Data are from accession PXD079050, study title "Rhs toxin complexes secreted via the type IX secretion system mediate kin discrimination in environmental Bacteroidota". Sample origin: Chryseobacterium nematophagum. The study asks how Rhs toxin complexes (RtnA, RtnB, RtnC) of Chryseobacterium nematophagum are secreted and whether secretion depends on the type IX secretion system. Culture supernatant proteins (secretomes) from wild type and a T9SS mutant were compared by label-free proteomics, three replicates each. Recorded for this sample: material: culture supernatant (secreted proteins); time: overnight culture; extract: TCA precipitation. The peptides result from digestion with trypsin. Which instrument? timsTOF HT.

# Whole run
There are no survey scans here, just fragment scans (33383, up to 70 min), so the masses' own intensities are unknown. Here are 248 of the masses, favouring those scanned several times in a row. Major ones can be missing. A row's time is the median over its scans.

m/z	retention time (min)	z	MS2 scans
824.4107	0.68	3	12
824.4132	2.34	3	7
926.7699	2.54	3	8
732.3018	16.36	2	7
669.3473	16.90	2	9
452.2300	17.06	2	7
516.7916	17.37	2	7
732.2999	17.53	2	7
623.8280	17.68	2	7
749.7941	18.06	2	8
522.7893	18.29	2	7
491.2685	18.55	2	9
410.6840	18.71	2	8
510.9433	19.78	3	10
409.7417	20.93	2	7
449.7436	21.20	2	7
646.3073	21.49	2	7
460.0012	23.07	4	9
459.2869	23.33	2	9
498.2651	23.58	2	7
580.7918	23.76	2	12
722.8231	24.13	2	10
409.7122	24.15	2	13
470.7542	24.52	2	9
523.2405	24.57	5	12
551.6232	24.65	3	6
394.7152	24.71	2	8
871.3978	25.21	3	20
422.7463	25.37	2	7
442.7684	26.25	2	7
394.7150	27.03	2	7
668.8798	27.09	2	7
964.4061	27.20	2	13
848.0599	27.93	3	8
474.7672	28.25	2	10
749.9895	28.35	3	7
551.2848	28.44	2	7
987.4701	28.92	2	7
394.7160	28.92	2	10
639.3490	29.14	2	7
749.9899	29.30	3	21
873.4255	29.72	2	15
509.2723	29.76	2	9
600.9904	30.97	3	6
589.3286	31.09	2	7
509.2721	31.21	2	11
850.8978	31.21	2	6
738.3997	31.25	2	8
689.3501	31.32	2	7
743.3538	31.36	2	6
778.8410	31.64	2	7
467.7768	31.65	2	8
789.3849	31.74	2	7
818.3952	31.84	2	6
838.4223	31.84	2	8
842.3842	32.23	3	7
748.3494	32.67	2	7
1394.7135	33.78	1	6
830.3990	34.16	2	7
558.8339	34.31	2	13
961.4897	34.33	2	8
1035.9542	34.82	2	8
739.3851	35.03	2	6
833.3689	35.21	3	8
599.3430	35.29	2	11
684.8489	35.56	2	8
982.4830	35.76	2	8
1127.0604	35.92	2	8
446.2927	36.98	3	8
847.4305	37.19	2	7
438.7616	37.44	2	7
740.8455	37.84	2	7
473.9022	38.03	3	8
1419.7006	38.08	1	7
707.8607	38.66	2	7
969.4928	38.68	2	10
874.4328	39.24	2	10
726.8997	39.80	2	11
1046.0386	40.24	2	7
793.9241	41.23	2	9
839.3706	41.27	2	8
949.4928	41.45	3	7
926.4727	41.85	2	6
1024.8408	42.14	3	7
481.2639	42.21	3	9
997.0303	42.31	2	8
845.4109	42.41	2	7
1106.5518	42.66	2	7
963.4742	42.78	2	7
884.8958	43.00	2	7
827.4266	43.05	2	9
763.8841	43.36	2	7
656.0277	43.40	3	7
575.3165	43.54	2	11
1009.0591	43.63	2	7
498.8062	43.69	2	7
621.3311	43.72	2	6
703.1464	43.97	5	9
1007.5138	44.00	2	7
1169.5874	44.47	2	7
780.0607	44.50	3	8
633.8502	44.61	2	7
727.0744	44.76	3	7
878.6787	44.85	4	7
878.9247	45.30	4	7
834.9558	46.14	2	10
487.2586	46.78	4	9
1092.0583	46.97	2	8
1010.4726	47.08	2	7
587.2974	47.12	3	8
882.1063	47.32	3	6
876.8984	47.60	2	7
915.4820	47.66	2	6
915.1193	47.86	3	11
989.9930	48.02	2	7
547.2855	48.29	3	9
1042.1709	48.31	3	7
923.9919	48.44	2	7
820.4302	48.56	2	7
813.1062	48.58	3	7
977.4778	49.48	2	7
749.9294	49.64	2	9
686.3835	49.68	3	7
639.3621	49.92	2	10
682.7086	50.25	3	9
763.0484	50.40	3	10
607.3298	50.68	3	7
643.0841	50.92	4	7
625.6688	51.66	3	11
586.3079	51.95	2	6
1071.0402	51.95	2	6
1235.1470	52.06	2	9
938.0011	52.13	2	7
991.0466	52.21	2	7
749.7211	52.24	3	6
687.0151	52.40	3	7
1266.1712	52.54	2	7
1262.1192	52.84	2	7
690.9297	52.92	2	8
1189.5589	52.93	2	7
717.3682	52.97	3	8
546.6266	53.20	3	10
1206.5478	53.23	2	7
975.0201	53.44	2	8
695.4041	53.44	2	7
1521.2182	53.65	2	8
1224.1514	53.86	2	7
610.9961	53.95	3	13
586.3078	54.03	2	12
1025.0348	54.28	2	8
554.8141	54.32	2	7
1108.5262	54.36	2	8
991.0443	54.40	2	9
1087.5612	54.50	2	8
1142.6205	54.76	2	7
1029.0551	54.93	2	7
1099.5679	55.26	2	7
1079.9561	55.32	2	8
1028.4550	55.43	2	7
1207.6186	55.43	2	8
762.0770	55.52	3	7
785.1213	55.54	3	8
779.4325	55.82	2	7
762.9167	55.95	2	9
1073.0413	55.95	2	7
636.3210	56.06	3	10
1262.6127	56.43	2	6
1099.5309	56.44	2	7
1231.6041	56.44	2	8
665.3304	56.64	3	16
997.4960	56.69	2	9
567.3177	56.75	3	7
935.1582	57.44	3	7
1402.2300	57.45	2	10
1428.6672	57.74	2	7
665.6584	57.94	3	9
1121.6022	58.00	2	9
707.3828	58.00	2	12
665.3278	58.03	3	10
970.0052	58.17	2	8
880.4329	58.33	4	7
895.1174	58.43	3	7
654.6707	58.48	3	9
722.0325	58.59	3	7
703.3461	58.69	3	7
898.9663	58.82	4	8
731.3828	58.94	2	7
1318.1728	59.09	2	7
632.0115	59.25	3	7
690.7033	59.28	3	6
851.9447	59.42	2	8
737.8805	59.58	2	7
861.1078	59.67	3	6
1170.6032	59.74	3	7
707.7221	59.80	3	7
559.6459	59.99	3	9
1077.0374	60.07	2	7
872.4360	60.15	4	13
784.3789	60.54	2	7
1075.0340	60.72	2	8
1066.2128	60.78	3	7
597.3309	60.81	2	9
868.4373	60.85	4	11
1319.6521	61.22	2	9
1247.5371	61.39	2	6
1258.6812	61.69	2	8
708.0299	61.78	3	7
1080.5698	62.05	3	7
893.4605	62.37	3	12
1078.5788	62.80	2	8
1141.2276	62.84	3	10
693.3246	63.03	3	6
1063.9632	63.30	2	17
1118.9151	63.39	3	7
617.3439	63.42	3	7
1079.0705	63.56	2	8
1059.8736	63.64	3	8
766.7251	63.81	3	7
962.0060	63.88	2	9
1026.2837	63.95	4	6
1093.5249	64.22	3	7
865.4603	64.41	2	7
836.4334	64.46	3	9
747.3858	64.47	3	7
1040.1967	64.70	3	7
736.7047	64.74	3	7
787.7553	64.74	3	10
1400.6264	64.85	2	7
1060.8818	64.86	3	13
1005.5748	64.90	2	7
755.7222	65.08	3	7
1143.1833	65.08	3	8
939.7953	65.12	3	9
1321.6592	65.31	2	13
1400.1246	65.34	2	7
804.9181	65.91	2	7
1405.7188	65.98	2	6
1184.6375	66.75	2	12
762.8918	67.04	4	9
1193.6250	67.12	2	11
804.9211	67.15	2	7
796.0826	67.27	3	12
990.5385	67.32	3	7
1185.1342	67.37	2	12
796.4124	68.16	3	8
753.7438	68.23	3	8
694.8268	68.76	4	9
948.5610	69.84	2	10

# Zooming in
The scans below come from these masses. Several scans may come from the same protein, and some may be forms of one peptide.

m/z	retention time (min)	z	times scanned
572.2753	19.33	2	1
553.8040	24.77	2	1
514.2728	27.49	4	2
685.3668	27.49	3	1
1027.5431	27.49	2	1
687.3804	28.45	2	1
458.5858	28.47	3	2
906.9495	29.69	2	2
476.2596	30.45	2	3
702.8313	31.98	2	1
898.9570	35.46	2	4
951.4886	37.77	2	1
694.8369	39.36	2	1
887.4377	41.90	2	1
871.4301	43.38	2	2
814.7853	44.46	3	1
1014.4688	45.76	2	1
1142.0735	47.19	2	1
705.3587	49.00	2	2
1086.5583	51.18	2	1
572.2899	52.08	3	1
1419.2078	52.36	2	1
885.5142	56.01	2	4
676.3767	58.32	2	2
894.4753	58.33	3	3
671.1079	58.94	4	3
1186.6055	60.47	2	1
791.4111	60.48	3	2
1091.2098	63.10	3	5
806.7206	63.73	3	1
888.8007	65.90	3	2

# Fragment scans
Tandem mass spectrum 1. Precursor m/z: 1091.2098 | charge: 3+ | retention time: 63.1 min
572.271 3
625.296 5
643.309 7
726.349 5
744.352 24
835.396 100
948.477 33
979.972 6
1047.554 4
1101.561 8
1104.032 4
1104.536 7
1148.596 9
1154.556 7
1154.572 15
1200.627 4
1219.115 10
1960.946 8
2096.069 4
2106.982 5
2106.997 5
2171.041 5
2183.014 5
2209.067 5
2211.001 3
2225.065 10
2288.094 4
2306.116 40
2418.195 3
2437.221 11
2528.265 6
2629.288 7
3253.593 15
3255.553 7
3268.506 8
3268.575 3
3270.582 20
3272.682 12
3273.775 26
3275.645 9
Interpreted peaks: no ion series assigned
Putative peptide: no peptide assigned

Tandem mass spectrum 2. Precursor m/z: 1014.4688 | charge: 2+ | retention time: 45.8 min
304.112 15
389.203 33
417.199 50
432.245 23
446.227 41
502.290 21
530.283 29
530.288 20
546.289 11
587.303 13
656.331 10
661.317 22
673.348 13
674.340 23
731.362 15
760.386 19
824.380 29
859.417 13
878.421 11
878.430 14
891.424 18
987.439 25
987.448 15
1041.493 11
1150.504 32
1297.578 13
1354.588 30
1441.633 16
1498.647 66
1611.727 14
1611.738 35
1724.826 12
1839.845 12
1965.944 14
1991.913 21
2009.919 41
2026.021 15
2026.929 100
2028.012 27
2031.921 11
Interpreted peaks:
432.245: y4
546.289: y5 +N
661.317: y6 +D
824.380: y7 +Y
987.439: y8 +Y
1150.504: y9 +Y
1297.578: y10 +F
1354.588: y11 +G
1441.633: y12 +S
1498.647: y13 +G
1611.738: y14 +L
1724.826: y15 +I
1839.845: y16 +D
304.112: b3 +TSD
417.199: b4 +I
530.283: b5 +L
587.303: b6 +G
674.340: b7 +S
731.362: b8 +G
878.421: b9 +F
1041.493: b10 +Y
656.331: b7-H2O
389.203: a4
502.290: a5
Putative peptide: TSDILGSGFYYYDNPTSK (99%)
Protein: Uncharacterized protein (D1632_01880, A0A3M7LDC3)

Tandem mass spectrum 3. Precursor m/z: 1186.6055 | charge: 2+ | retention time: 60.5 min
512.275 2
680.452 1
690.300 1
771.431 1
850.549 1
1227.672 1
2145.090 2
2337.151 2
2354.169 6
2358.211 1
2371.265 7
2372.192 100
Interpreted peaks:
680.452: y6
850.549: y8 +GL
1227.672: y11 +DDF
690.300: b6
2372.192: prec
Putative peptide: DLTC(+57.02)ISNNAGVDDFGLGLLLHK (60%); anything else (40%)
Protein: CoA transferase subunit A (D1631_12935, A0A3M7LAU4), if the peptide is right

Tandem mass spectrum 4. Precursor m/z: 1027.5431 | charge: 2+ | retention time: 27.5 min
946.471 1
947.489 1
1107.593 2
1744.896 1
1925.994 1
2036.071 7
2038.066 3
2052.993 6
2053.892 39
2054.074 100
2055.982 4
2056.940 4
Interpreted peaks:
1107.593: y9
947.489: b8
1744.896: b15
2054.074: prec
Putative peptide: EIKDFEGKPHILEHAYK (60%); anything else (40%)
Protein: CoA transferase subunit A (D1631_12935, A0A3M7LAU4), if the peptide is right

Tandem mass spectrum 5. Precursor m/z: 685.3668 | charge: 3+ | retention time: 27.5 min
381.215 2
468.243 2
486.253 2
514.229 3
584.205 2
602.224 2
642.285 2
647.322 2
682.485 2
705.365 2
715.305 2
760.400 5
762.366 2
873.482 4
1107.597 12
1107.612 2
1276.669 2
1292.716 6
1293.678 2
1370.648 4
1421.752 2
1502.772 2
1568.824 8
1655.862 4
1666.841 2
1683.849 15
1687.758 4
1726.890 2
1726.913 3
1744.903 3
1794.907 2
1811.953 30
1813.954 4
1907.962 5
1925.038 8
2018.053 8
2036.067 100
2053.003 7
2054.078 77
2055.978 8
Interpreted peaks:
381.215: y3 +AYK
647.322: y5 +EH
760.400: y6 +L
873.482: y7 +I
1107.597: y9 +PH
1292.716: y11 +GK
1421.752: y12 +E
1568.824: y13 +F
1683.849: y14 +D
1811.953: y15 +K
1925.038: y16 +I
486.253: b4
762.366: b6 +FE
1744.903: b15
1907.962: b16 +Y
1666.841: y14-NH3
1794.907: y15-NH3
468.243: b4-H2O
1276.669: b11-H2O
1655.862: b14-H2O
1726.890: b15-H2O
2054.078: prec
Putative peptide: EIKDFEGKPHILEHAYK (99%)
Protein: CoA transferase subunit A (D1631_12935, A0A3M7LAU4)

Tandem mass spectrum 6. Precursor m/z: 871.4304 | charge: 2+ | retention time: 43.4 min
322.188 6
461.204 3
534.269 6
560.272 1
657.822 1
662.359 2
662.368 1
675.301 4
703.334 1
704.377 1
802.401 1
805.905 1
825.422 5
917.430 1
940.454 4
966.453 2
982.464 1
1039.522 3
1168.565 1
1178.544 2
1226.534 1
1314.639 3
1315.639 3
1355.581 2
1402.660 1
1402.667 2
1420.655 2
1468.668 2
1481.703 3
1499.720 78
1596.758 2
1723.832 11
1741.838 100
Interpreted peaks:
322.188: y2 +FR
534.269: y4 +PD
662.359: y5 +K
825.422: y6 +Y
940.454: y7 +D
1039.522: y8 +V
1168.565: y9 +E
1315.639: y10 +F
1402.667: y11 +S
1499.720: y12 +P
703.334: b6
802.401: b7 +V
917.430: b8 +D
1420.655: b12
1481.703: y12-H2O
1402.660: b12-H2O
1741.838: prec
461.204: int PSFE
560.272: int PSFEV
675.301: int PSFEVD
Putative peptide: EIPSFEVDYKPDFR (99%)
Protein: NAD-dependent epimerase/dehydratase family protein (D1632_08950, A0A3M7LAF4)

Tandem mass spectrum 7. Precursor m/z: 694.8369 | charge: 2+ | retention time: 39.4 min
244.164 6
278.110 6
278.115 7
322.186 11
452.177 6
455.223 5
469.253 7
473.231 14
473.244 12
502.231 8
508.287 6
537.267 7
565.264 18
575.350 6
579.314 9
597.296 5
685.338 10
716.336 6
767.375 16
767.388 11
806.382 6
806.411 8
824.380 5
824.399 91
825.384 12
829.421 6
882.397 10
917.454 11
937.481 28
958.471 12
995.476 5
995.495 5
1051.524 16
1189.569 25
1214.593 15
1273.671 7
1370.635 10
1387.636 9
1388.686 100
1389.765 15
Interpreted peaks:
244.164: y2 +PK
579.314: y5 +SFT
767.375: y7 +GM
824.399: y8 +G
937.481: y9 +L
1051.524: y10 +N
1214.593: y11 +Y
452.177: b4
565.264: b5 +L
806.382: y8-H2O
537.267: a5
Putative peptide: SSYNLGGMSFTPK (99%)
Protein: NAD-dependent epimerase/dehydratase family protein (D1632_08950, A0A3M7LAF4)

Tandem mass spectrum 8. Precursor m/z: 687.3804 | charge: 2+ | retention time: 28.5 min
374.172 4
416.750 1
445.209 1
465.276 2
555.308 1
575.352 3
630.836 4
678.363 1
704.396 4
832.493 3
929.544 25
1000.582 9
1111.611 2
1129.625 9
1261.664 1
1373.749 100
Interpreted peaks:
575.352: y5
704.396: y6 +E
832.493: y7 +K
416.750: y7(2+)
929.544: y8 +P
465.276: y8(2+)
1000.582: y9 +A
1129.625: y10 +E
630.836: y11(2+) +M
374.172: b3 +LME
445.209: b4 +A
1111.611: y10-H2O
1373.749: prec
Putative peptide: LMEAPKESITVR (99%)
Protein: NAD-dependent epimerase/dehydratase family protein (D1632_08950, A0A3M7LAF4)

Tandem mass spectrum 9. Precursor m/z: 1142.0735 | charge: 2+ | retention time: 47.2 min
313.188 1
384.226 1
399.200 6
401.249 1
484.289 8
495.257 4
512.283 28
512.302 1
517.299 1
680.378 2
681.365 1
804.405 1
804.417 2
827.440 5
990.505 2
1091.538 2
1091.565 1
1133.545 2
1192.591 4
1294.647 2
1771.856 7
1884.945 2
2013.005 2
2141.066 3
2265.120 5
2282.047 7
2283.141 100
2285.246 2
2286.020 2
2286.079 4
Interpreted peaks:
517.299: y5
804.405: y8 +GTE
1192.591: y12
1771.856: y17
1884.945: y18 +I
2013.005: y20 +AG
2141.066: y21 +Q
399.200: b5
512.283: b6 +I
680.378: b8 +PA
827.440: b9 +F
990.505: b10 +Y
1091.565: b11 +T
495.257: b6-NH3
484.289: a6
1133.545: prec-NH3(2+)
2283.141: prec
Putative peptide: AAQAGIPAFYTPAGYGTEIAEGK (90%)
Protein: CoA transferase subunit A (D1631_12935, A0A3M7LAU4)

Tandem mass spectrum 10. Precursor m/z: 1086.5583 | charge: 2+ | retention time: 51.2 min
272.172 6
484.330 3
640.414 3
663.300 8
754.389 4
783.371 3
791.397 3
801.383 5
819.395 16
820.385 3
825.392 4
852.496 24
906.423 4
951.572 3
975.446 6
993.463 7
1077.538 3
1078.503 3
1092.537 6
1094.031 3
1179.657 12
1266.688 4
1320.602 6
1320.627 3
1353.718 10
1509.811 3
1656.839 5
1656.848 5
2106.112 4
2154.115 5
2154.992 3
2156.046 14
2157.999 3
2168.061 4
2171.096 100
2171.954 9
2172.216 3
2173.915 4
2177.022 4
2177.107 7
Interpreted peaks:
272.172: y2 +PR
484.330: y4 +LV
640.414: y6 +GV
852.496: y8 +PD
951.572: y9 +V
1179.657: y11 +PM
1266.688: y12 +S
1353.718: y13 +S
1509.811: y15 +GV
1656.848: y16 +M(+15.99)
663.300: b6
819.395: b8 +GV
906.423: b9 +S
993.463: b10 +S
1320.627: b13 +PMV
801.383: b8-H2O
975.446: b10-H2O
791.397: a8
1077.538: prec-H2O(2+)
Putative peptide: STLDVM(+15.99)GVSSPMVPDGVLVPR (99%)
Protein: Uncharacterized protein (D1632_01880, A0A3M7LDC3)

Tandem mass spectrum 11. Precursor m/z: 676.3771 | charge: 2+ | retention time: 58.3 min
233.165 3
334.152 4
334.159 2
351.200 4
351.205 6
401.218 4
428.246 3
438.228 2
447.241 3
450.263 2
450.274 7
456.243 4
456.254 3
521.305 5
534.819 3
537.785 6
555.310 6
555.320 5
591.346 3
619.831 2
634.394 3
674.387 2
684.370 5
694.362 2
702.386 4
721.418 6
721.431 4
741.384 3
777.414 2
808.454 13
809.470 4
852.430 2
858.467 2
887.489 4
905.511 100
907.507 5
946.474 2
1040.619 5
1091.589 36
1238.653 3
Interpreted peaks:
351.205: y3 +FGK
450.274: y4 +V
521.305: y5 +A
634.394: y6 +I
721.431: y7 +S
808.454: y8 +S
905.511: y9 +P
1091.589: y10 +W
1238.653: y11 +F
619.831: y11(2+)
447.241: b3 +IFW
887.489: y9-H2O
537.785: y10-NH3(2+)
233.165: a2
456.243: int PSSIA
Putative peptide: IFWPSSIAVFGK (99%)
Protein: NAD-dependent epimerase/dehydratase family protein (D1632_08950, A0A3M7LAF4)

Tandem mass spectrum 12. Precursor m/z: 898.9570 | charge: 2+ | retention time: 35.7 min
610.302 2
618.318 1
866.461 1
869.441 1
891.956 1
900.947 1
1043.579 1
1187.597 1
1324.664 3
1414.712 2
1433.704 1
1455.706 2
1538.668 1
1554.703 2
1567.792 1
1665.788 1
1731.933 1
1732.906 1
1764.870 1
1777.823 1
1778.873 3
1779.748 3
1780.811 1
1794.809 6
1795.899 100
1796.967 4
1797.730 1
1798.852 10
Interpreted peaks:
618.318: y6
1187.597: y12
1324.664: y13 +H
1455.706: y14 +M
610.302: b5
1665.788: y16-H2O
Putative peptide: LVEMHGAENVVASGLDR (90%)
Protein: NAD-dependent epimerase/dehydratase family protein (D1632_08950, A0A3M7LAF4)

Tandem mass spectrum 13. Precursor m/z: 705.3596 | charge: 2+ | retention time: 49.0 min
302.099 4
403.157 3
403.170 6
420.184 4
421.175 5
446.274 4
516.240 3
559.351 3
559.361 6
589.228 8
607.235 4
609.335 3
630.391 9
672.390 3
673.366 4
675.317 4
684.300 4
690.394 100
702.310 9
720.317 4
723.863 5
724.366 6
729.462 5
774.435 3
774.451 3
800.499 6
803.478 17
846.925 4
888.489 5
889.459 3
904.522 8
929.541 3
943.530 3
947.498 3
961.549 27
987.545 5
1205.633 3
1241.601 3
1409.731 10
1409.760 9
Interpreted peaks: no ion series assigned
Putative peptide: no reliable match

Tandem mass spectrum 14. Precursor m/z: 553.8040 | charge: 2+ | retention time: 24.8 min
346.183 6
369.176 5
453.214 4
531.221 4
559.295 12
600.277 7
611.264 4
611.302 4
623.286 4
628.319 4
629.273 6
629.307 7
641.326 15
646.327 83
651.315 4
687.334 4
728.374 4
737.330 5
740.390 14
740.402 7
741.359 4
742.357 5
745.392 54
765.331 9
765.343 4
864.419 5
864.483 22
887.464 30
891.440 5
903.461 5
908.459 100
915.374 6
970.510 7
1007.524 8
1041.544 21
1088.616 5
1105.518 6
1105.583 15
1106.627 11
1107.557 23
Interpreted peaks:
346.183: y3 +GNR
559.295: y5 +NV
646.327: y6 +S
745.392: y7 +V
908.459: y8 +Y
1007.524: y9 +V
628.319: y6-H2O
728.374: y7-NH3
Putative peptide: VVYVSNVGNR (99%)
Protein: Uncharacterized protein (D1632_01880, A0A3M7LDC3)

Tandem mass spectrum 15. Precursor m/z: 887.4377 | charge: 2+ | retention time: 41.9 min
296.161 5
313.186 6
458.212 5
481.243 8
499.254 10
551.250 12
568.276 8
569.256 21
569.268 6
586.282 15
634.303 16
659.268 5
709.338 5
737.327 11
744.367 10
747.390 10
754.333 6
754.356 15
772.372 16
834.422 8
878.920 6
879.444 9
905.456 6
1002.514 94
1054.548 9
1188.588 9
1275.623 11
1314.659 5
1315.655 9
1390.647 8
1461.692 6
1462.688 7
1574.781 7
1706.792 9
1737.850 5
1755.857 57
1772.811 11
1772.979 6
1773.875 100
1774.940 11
Interpreted peaks:
634.303: y6
747.390: y7 +I
834.422: y8 +S
905.456: y9 +A
1002.514: y10 +P
1188.588: y11 +W
1275.623: y12 +S
1390.647: y13 +D
1461.692: y14 +A
1574.781: y15 +I
313.186: b3 +QAI
499.254: b5 +AD
586.282: b6 +S
772.372: b7 +W
296.161: b3-NH3
481.243: b5-H2O
568.276: b6-H2O
569.256: b6-NH3
754.356: b7-H2O
744.367: a7
878.920: prec-NH3(2+)
1773.875: prec
1462.688: y14 isotope
Putative peptide: QAIADSWPASIDDSVAK (99%)
Protein: NAD-dependent epimerase/dehydratase family protein (D1632_08950, A0A3M7LAF4)

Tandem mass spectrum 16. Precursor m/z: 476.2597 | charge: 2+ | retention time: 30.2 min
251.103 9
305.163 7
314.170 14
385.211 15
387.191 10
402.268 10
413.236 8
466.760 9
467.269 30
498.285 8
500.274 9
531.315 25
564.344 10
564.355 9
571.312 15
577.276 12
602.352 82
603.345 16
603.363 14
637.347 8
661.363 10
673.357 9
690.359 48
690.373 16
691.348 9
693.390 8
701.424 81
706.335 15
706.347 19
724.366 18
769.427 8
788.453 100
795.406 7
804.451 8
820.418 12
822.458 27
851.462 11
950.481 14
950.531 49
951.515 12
Interpreted peaks:
402.268: y4
531.315: y5 +E
602.352: y6 +A
701.424: y7 +V
788.453: y8 +S
251.103: b2 +YS
951.515: prec
314.170: int AEL
385.211: int AELA
387.191: int SVAE
Putative peptide: YSVAELAAK (99%)
Protein: Uncharacterized protein (D1632_01880, A0A3M7LDC3)

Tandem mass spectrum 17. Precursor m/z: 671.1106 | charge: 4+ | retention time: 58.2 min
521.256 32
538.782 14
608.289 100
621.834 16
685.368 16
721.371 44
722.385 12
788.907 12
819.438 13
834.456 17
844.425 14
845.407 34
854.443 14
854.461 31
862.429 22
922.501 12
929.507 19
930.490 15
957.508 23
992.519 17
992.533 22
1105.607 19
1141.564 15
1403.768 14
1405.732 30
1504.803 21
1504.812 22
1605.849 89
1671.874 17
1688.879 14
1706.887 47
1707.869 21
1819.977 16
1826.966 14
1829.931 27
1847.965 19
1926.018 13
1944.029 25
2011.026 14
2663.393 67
Interpreted peaks:
521.256: y5
608.289: y6 +S
721.371: y7 +L
834.456: y8 +L
992.519: y10 +AS
1105.607: y11 +L
621.834: y12(2+) +H
1405.732: y13 +Y
1504.803: y14 +V
1605.849: y15 +T
1706.887: y16 +T
1819.977: y17 +I
862.429: b7
538.782: b9(2+) +IT
788.907: b13(2+)
1847.965: b16 +LAS
1688.879: y16-H2O
844.425: b7-H2O
845.407: b7-NH3
957.508: b8-H2O
1671.874: b14-H2O
1829.931: b16-H2O
1944.029: b17-NH3
Putative peptide: QVIKDYDITTVYHLASLLSGTSEK (99%)
Protein: NAD-dependent epimerase/dehydratase family protein (D1632_08950, A0A3M7LAF4)

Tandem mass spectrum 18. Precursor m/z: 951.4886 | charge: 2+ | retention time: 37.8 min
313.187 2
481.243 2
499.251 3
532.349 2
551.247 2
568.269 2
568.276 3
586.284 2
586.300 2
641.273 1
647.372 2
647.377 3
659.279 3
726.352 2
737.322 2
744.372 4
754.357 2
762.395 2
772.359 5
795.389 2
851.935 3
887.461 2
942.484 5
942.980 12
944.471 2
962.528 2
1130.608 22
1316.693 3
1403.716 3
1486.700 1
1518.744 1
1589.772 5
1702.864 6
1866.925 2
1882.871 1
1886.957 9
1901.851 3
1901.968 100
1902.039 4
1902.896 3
Compared with scan 15, the neutral mass is about 128.10 Da heavier. The peaks in common include that scan's b3, b5, b6 and b7. Moved by the same mass: scan 15's y6 to 762.395 (y7 here), y8 to 962.528 (y9 here), y10 to 1130.608 (y11 here), y11 to 1316.693 (y12 here), y12 to 1403.716 (y13 here).
Interpreted peaks:
532.349: y5
647.372: y6 +D
762.395: y7 +D
962.528: y9 +SI
1130.608: y11 +PA
1316.693: y12 +W
1403.716: y13 +S
1518.744: y14 +D
1589.772: y15 +A
795.389: y15(2+)
1702.864: y16 +I
851.935: y16(2+)
887.461: y17(2+) +A
313.187: b3 +QAI
499.251: b5 +AD
586.284: b6 +S
772.359: b7 +W
481.243: b5-H2O
568.276: b6-H2O
754.357: b7-H2O
744.372: a7
942.484: prec-H2O(2+)
942.980: prec-NH3(2+)
1901.968: prec
Putative peptide: QAIADSWPASIDDSVAKK (99%)
Protein: NAD-dependent epimerase/dehydratase family protein (D1632_08950, A0A3M7LAF4)

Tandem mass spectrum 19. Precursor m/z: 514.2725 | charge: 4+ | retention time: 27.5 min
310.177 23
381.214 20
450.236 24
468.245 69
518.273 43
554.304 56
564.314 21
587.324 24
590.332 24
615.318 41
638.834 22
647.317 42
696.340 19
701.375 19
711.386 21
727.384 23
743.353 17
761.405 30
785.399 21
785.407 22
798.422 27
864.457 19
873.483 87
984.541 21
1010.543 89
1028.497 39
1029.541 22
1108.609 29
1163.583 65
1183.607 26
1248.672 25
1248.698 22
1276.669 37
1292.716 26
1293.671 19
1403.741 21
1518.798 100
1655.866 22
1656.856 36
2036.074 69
Same neutral mass as scan 5, in a different charge state and at about the same time. Recurring here: that scan's y3, y5, y7 and y11.
Interpreted peaks:
310.177: y2 +YK
381.214: y3 +A
518.273: y4 +H
647.317: y5 +E
873.483: y7 +IL
1010.543: y8 +H
554.304: y9(2+) +P
1292.716: y11 +GK
711.386: y12(2+) +E
1403.741: y12-H2O
468.245: b4-H2O
615.318: b5-H2O
1163.583: b10-H2O
1276.669: b11-H2O
638.834: b11-H2O(2+)
1518.798: b13-H2O
1655.866: b14-H2O
1656.856: b14-NH3
590.332: int PHILE
Putative peptide: EIKDFEGKPHILEHAYK (99%)
Protein: CoA transferase subunit A (D1631_12935, A0A3M7LAU4)

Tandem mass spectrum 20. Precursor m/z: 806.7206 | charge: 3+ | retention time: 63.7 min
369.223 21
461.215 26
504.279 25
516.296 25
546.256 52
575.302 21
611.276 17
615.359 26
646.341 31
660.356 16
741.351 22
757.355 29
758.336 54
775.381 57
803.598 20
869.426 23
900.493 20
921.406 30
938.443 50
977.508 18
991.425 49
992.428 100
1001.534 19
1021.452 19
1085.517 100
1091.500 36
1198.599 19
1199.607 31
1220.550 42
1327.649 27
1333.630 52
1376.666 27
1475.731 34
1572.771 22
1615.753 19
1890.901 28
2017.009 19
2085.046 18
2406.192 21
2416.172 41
Interpreted peaks:
575.302: y5
646.341: y6 +A
775.381: y7 +E
938.443: y8 +Y
1085.517: y9 +F
1198.599: y10 +I
1327.649: y11 +E
758.336: b9
921.406: b10 +Y
992.428: b11 +A
1091.500: b12 +V
1220.550: b13 +E
1333.630: b14 +I
461.215: y8-NH3(2+)
Putative peptide: TPAGGGTTDYAVEIFYEAIEEGK (90%)
Protein: NAD-dependent epimerase/dehydratase family protein (D1632_08950, A0A3M7LAF4)

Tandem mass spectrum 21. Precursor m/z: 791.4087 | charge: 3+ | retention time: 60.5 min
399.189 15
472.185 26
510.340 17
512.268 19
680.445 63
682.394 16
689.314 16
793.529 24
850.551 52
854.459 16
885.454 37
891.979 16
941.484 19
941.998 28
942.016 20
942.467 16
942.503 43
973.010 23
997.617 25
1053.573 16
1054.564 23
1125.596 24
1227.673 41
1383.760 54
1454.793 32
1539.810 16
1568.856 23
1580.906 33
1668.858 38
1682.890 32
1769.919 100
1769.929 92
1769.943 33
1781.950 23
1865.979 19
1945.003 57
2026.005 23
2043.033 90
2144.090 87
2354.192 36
Interpreted peaks:
510.340: y4
680.445: y6 +GL
793.529: y7 +L
850.551: y8 +G
997.617: y9 +F
1227.673: y11 +DD
1383.760: y13 +GV
1454.793: y14 +A
1568.856: y15 +N
1682.890: y16 +N
1769.919: y17 +S
885.454: y17(2+)
941.998: y18(2+) +I
2043.033: y19 +C(+57.02)
2144.090: y20 +T
1865.979: y18-NH3
2026.005: y19-NH3
472.185: b4-H2O
942.503: y18(2+) isotope
Putative peptide: DLTC(+57.02)ISNNAGVDDFGLGLLLHK (99%)
Protein: CoA transferase subunit A (D1631_12935, A0A3M7LAU4)

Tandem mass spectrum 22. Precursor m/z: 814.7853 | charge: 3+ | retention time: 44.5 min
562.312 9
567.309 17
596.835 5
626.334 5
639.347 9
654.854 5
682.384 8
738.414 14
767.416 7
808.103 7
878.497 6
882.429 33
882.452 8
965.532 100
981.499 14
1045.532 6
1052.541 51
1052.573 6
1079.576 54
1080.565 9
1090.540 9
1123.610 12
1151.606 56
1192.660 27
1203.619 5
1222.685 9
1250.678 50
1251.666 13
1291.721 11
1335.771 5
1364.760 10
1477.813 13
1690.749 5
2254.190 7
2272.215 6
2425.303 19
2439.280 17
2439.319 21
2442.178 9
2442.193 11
Interpreted peaks:
567.309: y5
965.532: y9
1079.576: y10 +N
1192.660: y11 +L
596.835: y11(2+)
1291.721: y12 +V
2272.215: y21
639.347: b6
738.414: b7 +V
1052.541: b10 +AQD
1151.606: b11 +V
1250.678: b12 +V
682.384: b13(2+) +L
1477.813: b14 +N
2254.190: y21-H2O
1123.610: a11
1222.685: a12
Putative peptide: GIPKENVAQDVVLNPTTVYGISK (90%)
Protein: NAD-dependent epimerase/dehydratase family protein (D1632_08950, A0A3M7LAF4)

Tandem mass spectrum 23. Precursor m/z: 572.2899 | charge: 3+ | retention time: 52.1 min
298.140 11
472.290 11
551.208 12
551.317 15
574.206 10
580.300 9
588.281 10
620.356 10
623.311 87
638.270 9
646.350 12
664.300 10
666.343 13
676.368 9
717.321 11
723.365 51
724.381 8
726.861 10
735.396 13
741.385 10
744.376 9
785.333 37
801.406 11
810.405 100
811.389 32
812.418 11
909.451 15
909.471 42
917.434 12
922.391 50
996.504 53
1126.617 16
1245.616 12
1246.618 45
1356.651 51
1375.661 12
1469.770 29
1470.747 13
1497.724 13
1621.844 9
Interpreted peaks:
638.270: y5
785.333: y6 +F
922.391: y7 +H
1245.616: y10 +PLL
623.311: y10(2+)
744.376: y12(2+) +IE
801.406: y13(2+) +N
1497.724: b12
1356.651: y11-H2O
574.206: int HFC(+57.02)E
Putative peptide: LNIEPLLHFC(+57.02)EMAK (90%)
Protein: NAD-dependent epimerase/dehydratase family protein (D1632_08950, A0A3M7LAF4)

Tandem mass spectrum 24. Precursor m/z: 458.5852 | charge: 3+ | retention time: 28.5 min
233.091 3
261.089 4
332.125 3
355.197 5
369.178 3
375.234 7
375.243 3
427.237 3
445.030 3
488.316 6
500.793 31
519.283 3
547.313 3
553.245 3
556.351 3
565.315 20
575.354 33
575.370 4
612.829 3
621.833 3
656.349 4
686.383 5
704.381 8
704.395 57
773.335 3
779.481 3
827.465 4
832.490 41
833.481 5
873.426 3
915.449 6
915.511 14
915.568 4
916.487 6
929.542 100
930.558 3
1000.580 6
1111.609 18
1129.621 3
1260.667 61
The same neutral mass as scan 8, in a different charge state and at about the same time. The peaks in common include scan 8's y5, y6, y7, y8, y9 and y10.
Interpreted peaks:
375.234: y3 +TVR
488.316: y4 +I
575.354: y5 +S
704.395: y6 +E
832.490: y7 +K
929.542: y8 +P
1000.580: y9 +A
500.793: y9(2+)
1129.621: y10 +E
565.315: y10(2+)
1260.667: y11 +M
686.383: y6-H2O
1111.609: y10-H2O
621.833: y11-H2O(2+)
261.089: int ME
332.125: int MEA
355.197: int PKE
Putative peptide: LMEAPKESITVR (99%)
Protein: NAD-dependent epimerase/dehydratase family protein (D1632_08950, A0A3M7LAF4)

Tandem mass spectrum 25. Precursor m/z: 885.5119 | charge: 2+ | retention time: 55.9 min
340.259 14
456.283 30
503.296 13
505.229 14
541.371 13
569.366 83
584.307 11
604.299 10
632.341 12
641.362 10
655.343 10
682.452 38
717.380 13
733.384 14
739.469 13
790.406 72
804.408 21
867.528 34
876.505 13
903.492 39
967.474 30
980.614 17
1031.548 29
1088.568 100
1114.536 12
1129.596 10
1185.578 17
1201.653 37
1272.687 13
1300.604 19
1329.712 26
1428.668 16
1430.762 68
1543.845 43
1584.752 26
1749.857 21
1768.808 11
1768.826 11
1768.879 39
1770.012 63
Interpreted peaks:
503.296: y4
632.341: y5 +E
733.384: y6 +T
790.406: y7 +G
903.492: y8 +I
1031.548: y9 +Q
1088.568: y10 +G
1201.653: y11 +L
1272.687: y12 +A
1329.712: y13 +G
1430.762: y14 +T
1543.845: y15 +I
340.259: b3 +ILI
569.366: b6 +TGA
682.452: b7 +L
739.469: b8 +G
867.528: b9 +Q
980.614: b10 +I
541.371: a6
876.505: prec-H2O(2+)
1770.012: prec
Putative peptide: ILITGALGQIGTELTNR (99%)
Protein: NAD-dependent epimerase/dehydratase family protein (D1632_08950, A0A3M7LAF4)
Likely co-fragmented peptide: ALGVGADAFYSLVDNEK/2 at m/z 884.94, with y4 505.229, b7 584.307, b8 655.343, y6 717.380, y7 804.408, y8 967.474, y9 1114.536, y10 1185.578, y11 1300.604, y13 1428.668, y15 1584.752

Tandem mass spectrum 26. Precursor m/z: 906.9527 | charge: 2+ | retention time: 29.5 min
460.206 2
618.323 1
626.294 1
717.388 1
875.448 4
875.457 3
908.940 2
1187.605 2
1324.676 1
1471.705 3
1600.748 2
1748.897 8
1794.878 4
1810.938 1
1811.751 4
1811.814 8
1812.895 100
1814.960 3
Against scan 12, the neutral mass is about 15.99 Da heavier. Recurring here: that scan's y6, y12 and y13. Moved by the same mass: scan 12's b5 to 626.294, y14 to 1471.705.
Interpreted peaks:
618.323: y6
717.388: y7 +V
1187.605: y12
1324.676: y13 +H
1471.705: y14 +M(+15.99)
1600.748: y15 +E
626.294: b5
1812.895: prec
Putative peptide: LVEM(+15.99)HGAENVVASGLDR (90%)
Protein: NAD-dependent epimerase/dehydratase family protein (D1632_08950, A0A3M7LAF4)

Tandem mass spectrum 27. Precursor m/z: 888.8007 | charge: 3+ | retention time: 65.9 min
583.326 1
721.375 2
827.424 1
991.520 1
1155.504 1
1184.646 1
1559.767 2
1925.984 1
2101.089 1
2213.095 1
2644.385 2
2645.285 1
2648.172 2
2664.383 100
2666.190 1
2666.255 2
Interpreted peaks:
721.375: y7
2213.095: y20
1559.767: b13
1925.984: b17-H2O
2664.383: prec
Putative peptide: (-17.03)-QVIKDYDITTVYHLASLLSGTSEK (60%); anything else (40%)
Protein: NAD-dependent epimerase/dehydratase family protein (D1632_08950, A0A3M7LAF4), if the peptide is right

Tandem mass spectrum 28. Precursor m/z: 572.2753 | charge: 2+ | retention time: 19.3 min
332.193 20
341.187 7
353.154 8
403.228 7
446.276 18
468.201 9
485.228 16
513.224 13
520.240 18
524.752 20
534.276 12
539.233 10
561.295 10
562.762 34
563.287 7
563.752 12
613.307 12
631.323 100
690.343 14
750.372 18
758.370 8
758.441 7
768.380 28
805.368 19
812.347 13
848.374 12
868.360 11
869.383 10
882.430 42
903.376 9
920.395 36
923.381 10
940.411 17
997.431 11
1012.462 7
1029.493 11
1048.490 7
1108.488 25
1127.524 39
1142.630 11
Interpreted peaks:
332.193: y4
403.228: y5 +A
534.276: y6 +M
631.323: y7 +P
768.380: y8 +H
882.430: y9 +N
1029.493: y10 +F
513.224: b4
812.347: b7 +PMA
869.383: b8 +G
940.411: b9 +A
997.431: b10 +G
1012.462: y10-NH3
923.381: b9-NH3
485.228: a4
563.752: prec-NH3(2+)
Putative peptide: NFNHPMAGAGK (99%)
Protein: CoA transferase subunit A (D1631_12935, A0A3M7LAU4)

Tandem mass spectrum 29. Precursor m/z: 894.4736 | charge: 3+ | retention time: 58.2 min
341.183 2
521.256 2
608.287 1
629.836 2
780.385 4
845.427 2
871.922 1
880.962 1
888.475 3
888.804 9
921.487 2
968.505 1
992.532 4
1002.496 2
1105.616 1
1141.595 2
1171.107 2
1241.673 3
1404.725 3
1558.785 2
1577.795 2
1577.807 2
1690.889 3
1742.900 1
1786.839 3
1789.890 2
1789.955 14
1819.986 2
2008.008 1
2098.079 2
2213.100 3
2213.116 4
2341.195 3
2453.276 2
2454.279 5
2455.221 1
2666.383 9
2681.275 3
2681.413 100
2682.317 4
The same neutral mass as scan 17, in a different charge state and at about the same time. Shared peaks include scan 17's y5, y6, y10, y11 and y17.
Interpreted peaks:
521.256: y5
608.287: y6 +S
921.487: y9 +SLL
992.532: y10 +A
1105.616: y11 +L
1819.986: y17
2098.079: y19 +YD
2213.100: y20 +D
2341.195: y21 +K
1171.107: y21(2+)
2454.279: y22 +I
880.962: b15(2+)
845.427: y16-NH3(2+)
629.836: b11-H2O(2+)
1558.785: b13-H2O
780.385: b13-NH3(2+)
1742.900: b15-H2O
888.475: prec-H2O(3+)
888.804: prec-NH3(3+)
2681.413: prec
Putative peptide: QVIKDYDITTVYHLASLLSGTSEK (90%)
Protein: NAD-dependent epimerase/dehydratase family protein (D1632_08950, A0A3M7LAF4)

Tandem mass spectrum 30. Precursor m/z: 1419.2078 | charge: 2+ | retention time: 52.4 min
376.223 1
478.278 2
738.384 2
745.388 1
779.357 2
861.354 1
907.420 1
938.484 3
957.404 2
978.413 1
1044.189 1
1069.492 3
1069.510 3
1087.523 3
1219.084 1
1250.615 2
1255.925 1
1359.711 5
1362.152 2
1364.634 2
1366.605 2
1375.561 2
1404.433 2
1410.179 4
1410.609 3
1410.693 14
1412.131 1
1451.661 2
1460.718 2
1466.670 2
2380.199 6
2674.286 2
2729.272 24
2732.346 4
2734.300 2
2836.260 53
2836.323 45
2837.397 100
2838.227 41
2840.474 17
Interpreted peaks:
376.223: y4
738.384: y7 +NFT
938.484: y9 +SL
1359.711: y13
2380.199: y22
861.354: b9
1087.523: b11 +LI
1250.615: b12 +Y
1364.634: b13 +N
957.404: b10-NH3
1069.510: b11-H2O
2674.286: b26-NH3
1410.179: prec-H2O(2+)
1410.693: prec-NH3(2+)
2837.397: prec
Putative peptide: AASIDNSSDLIYNNPNPISLNFTAASK (90%)
Protein: Uncharacterized protein (D1632_11755, A0A3M7L6F0)

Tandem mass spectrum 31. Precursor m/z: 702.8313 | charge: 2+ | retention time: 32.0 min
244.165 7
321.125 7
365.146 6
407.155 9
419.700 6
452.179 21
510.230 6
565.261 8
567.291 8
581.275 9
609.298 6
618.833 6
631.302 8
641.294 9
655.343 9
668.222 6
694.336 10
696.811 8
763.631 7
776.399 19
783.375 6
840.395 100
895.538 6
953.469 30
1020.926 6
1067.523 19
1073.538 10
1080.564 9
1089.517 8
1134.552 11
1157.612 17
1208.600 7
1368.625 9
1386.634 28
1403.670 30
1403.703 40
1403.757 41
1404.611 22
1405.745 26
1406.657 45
Against scan 7, the neutral mass is about 15.99 Da heavier. The peaks in common include that scan's b4, b5 and y2. Moved by the same mass: scan 7's y7 to 783.375, y8 to 840.395, y9 to 953.469, y10 to 1067.523.
Interpreted peaks:
244.165: y2 +PK
783.375: y7
840.395: y8 +G
953.469: y9 +L
1067.523: y10 +N
452.179: b4
565.261: b5 +L
776.399: y8-CH4SO
365.146: int SYN
Putative peptide: SSYNLGGM(+15.99)SFTPK (90%)
Protein: NAD-dependent epimerase/dehydratase family protein (D1632_08950, A0A3M7LAF4)

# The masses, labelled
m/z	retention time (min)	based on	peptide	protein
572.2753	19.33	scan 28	NFNHPMAGAGK	CoA transferase subunit A (A0A3M7LAU4)
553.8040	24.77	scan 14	VVYVSNVGNR	Uncharacterized protein (A0A3M7LDC3)
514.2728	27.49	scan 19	EIKDFEGKPHILEHAYK	CoA transferase subunit A (A0A3M7LAU4)
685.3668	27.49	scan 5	EIKDFEGKPHILEHAYK	CoA transferase subunit A (A0A3M7LAU4)
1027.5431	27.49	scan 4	EIKDFEGKPHILEHAYK (uncertain)	CoA transferase subunit A (A0A3M7LAU4), if the peptide is right
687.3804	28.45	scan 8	LMEAPKESITVR	NAD-dependent epimerase/dehydratase family protein (A0A3M7LAF4)
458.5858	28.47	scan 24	LMEAPKESITVR	NAD-dependent epimerase/dehydratase family protein (A0A3M7LAF4)
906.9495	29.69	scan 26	LVEM(+15.99)HGAENVVASGLDR	NAD-dependent epimerase/dehydratase family protein (A0A3M7LAF4)
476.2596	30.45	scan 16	YSVAELAAK	Uncharacterized protein (A0A3M7LDC3)
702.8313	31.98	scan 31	SSYNLGGM(+15.99)SFTPK	NAD-dependent epimerase/dehydratase family protein (A0A3M7LAF4)
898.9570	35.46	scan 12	LVEMHGAENVVASGLDR	NAD-dependent epimerase/dehydratase family protein (A0A3M7LAF4)
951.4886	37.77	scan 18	QAIADSWPASIDDSVAKK	NAD-dependent epimerase/dehydratase family protein (A0A3M7LAF4)
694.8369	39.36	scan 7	SSYNLGGMSFTPK	NAD-dependent epimerase/dehydratase family protein (A0A3M7LAF4)
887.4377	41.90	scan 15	QAIADSWPASIDDSVAK	NAD-dependent epimerase/dehydratase family protein (A0A3M7LAF4)
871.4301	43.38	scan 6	EIPSFEVDYKPDFR	NAD-dependent epimerase/dehydratase family protein (A0A3M7LAF4)
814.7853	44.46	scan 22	GIPKENVAQDVVLNPTTVYGISK	NAD-dependent epimerase/dehydratase family protein (A0A3M7LAF4)
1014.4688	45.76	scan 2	TSDILGSGFYYYDNPTSK	Uncharacterized protein (A0A3M7LDC3)
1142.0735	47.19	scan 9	AAQAGIPAFYTPAGYGTEIAEGK	CoA transferase subunit A (A0A3M7LAU4)
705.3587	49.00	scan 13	no label	-
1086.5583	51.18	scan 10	STLDVM(+15.99)GVSSPMVPDGVLVPR	Uncharacterized protein (A0A3M7LDC3)
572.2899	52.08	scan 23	LNIEPLLHFC(+57.02)EMAK	NAD-dependent epimerase/dehydratase family protein (A0A3M7LAF4)
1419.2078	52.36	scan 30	AASIDNSSDLIYNNPNPISLNFTAASK	Uncharacterized protein (A0A3M7L6F0)
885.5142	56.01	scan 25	ILITGALGQIGTELTNR	NAD-dependent epimerase/dehydratase family protein (A0A3M7LAF4)
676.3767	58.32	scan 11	IFWPSSIAVFGK	NAD-dependent epimerase/dehydratase family protein (A0A3M7LAF4)
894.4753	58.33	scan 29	QVIKDYDITTVYHLASLLSGTSEK	NAD-dependent epimerase/dehydratase family protein (A0A3M7LAF4)
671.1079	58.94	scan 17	QVIKDYDITTVYHLASLLSGTSEK	NAD-dependent epimerase/dehydratase family protein (A0A3M7LAF4)
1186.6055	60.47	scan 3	DLTC(+57.02)ISNNAGVDDFGLGLLLHK (uncertain)	CoA transferase subunit A (A0A3M7LAU4), if the peptide is right
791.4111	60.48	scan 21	DLTC(+57.02)ISNNAGVDDFGLGLLLHK	CoA transferase subunit A (A0A3M7LAU4)
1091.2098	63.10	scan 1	no label	-
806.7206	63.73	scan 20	TPAGGGTTDYAVEIFYEAIEEGK	NAD-dependent epimerase/dehydratase family protein (A0A3M7LAF4)
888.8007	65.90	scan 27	(-17.03)-QVIKDYDITTVYHLASLLSGTSEK (uncertain)	NAD-dependent epimerase/dehydratase family protein (A0A3M7LAF4), if the peptide is right

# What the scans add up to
- Scans 2, 10, 14 and 16: 4 peptides of Uncharacterized protein (D1632_01880, A0A3M7LDC3). These scans cover residues 29-58, 83-100 and 156-165 of its 203 residues.
- Scans 5, 9, 19, 21 and 28: 4 peptides of CoA transferase subunit A (D1631_12935, A0A3M7LAU4). These scans cover residues 47-68, 110-149 and 174-184 of its 232 residues. Scans 3 and 4 may belong here too.
- Scans 6, 7, 8, 11, 12, 15, 17, 18, 20, 22, 23, 24, 25, 26, 29 and 31: 12 peptides of NAD-dependent epimerase/dehydratase family protein (D1632_08950, A0A3M7LAF4). These scans cover residues 8-41, 65-88, 96-109, 116-150, 181-203, 229-253 and 262-293 of its 321 residues. Scan 27 may belong here too.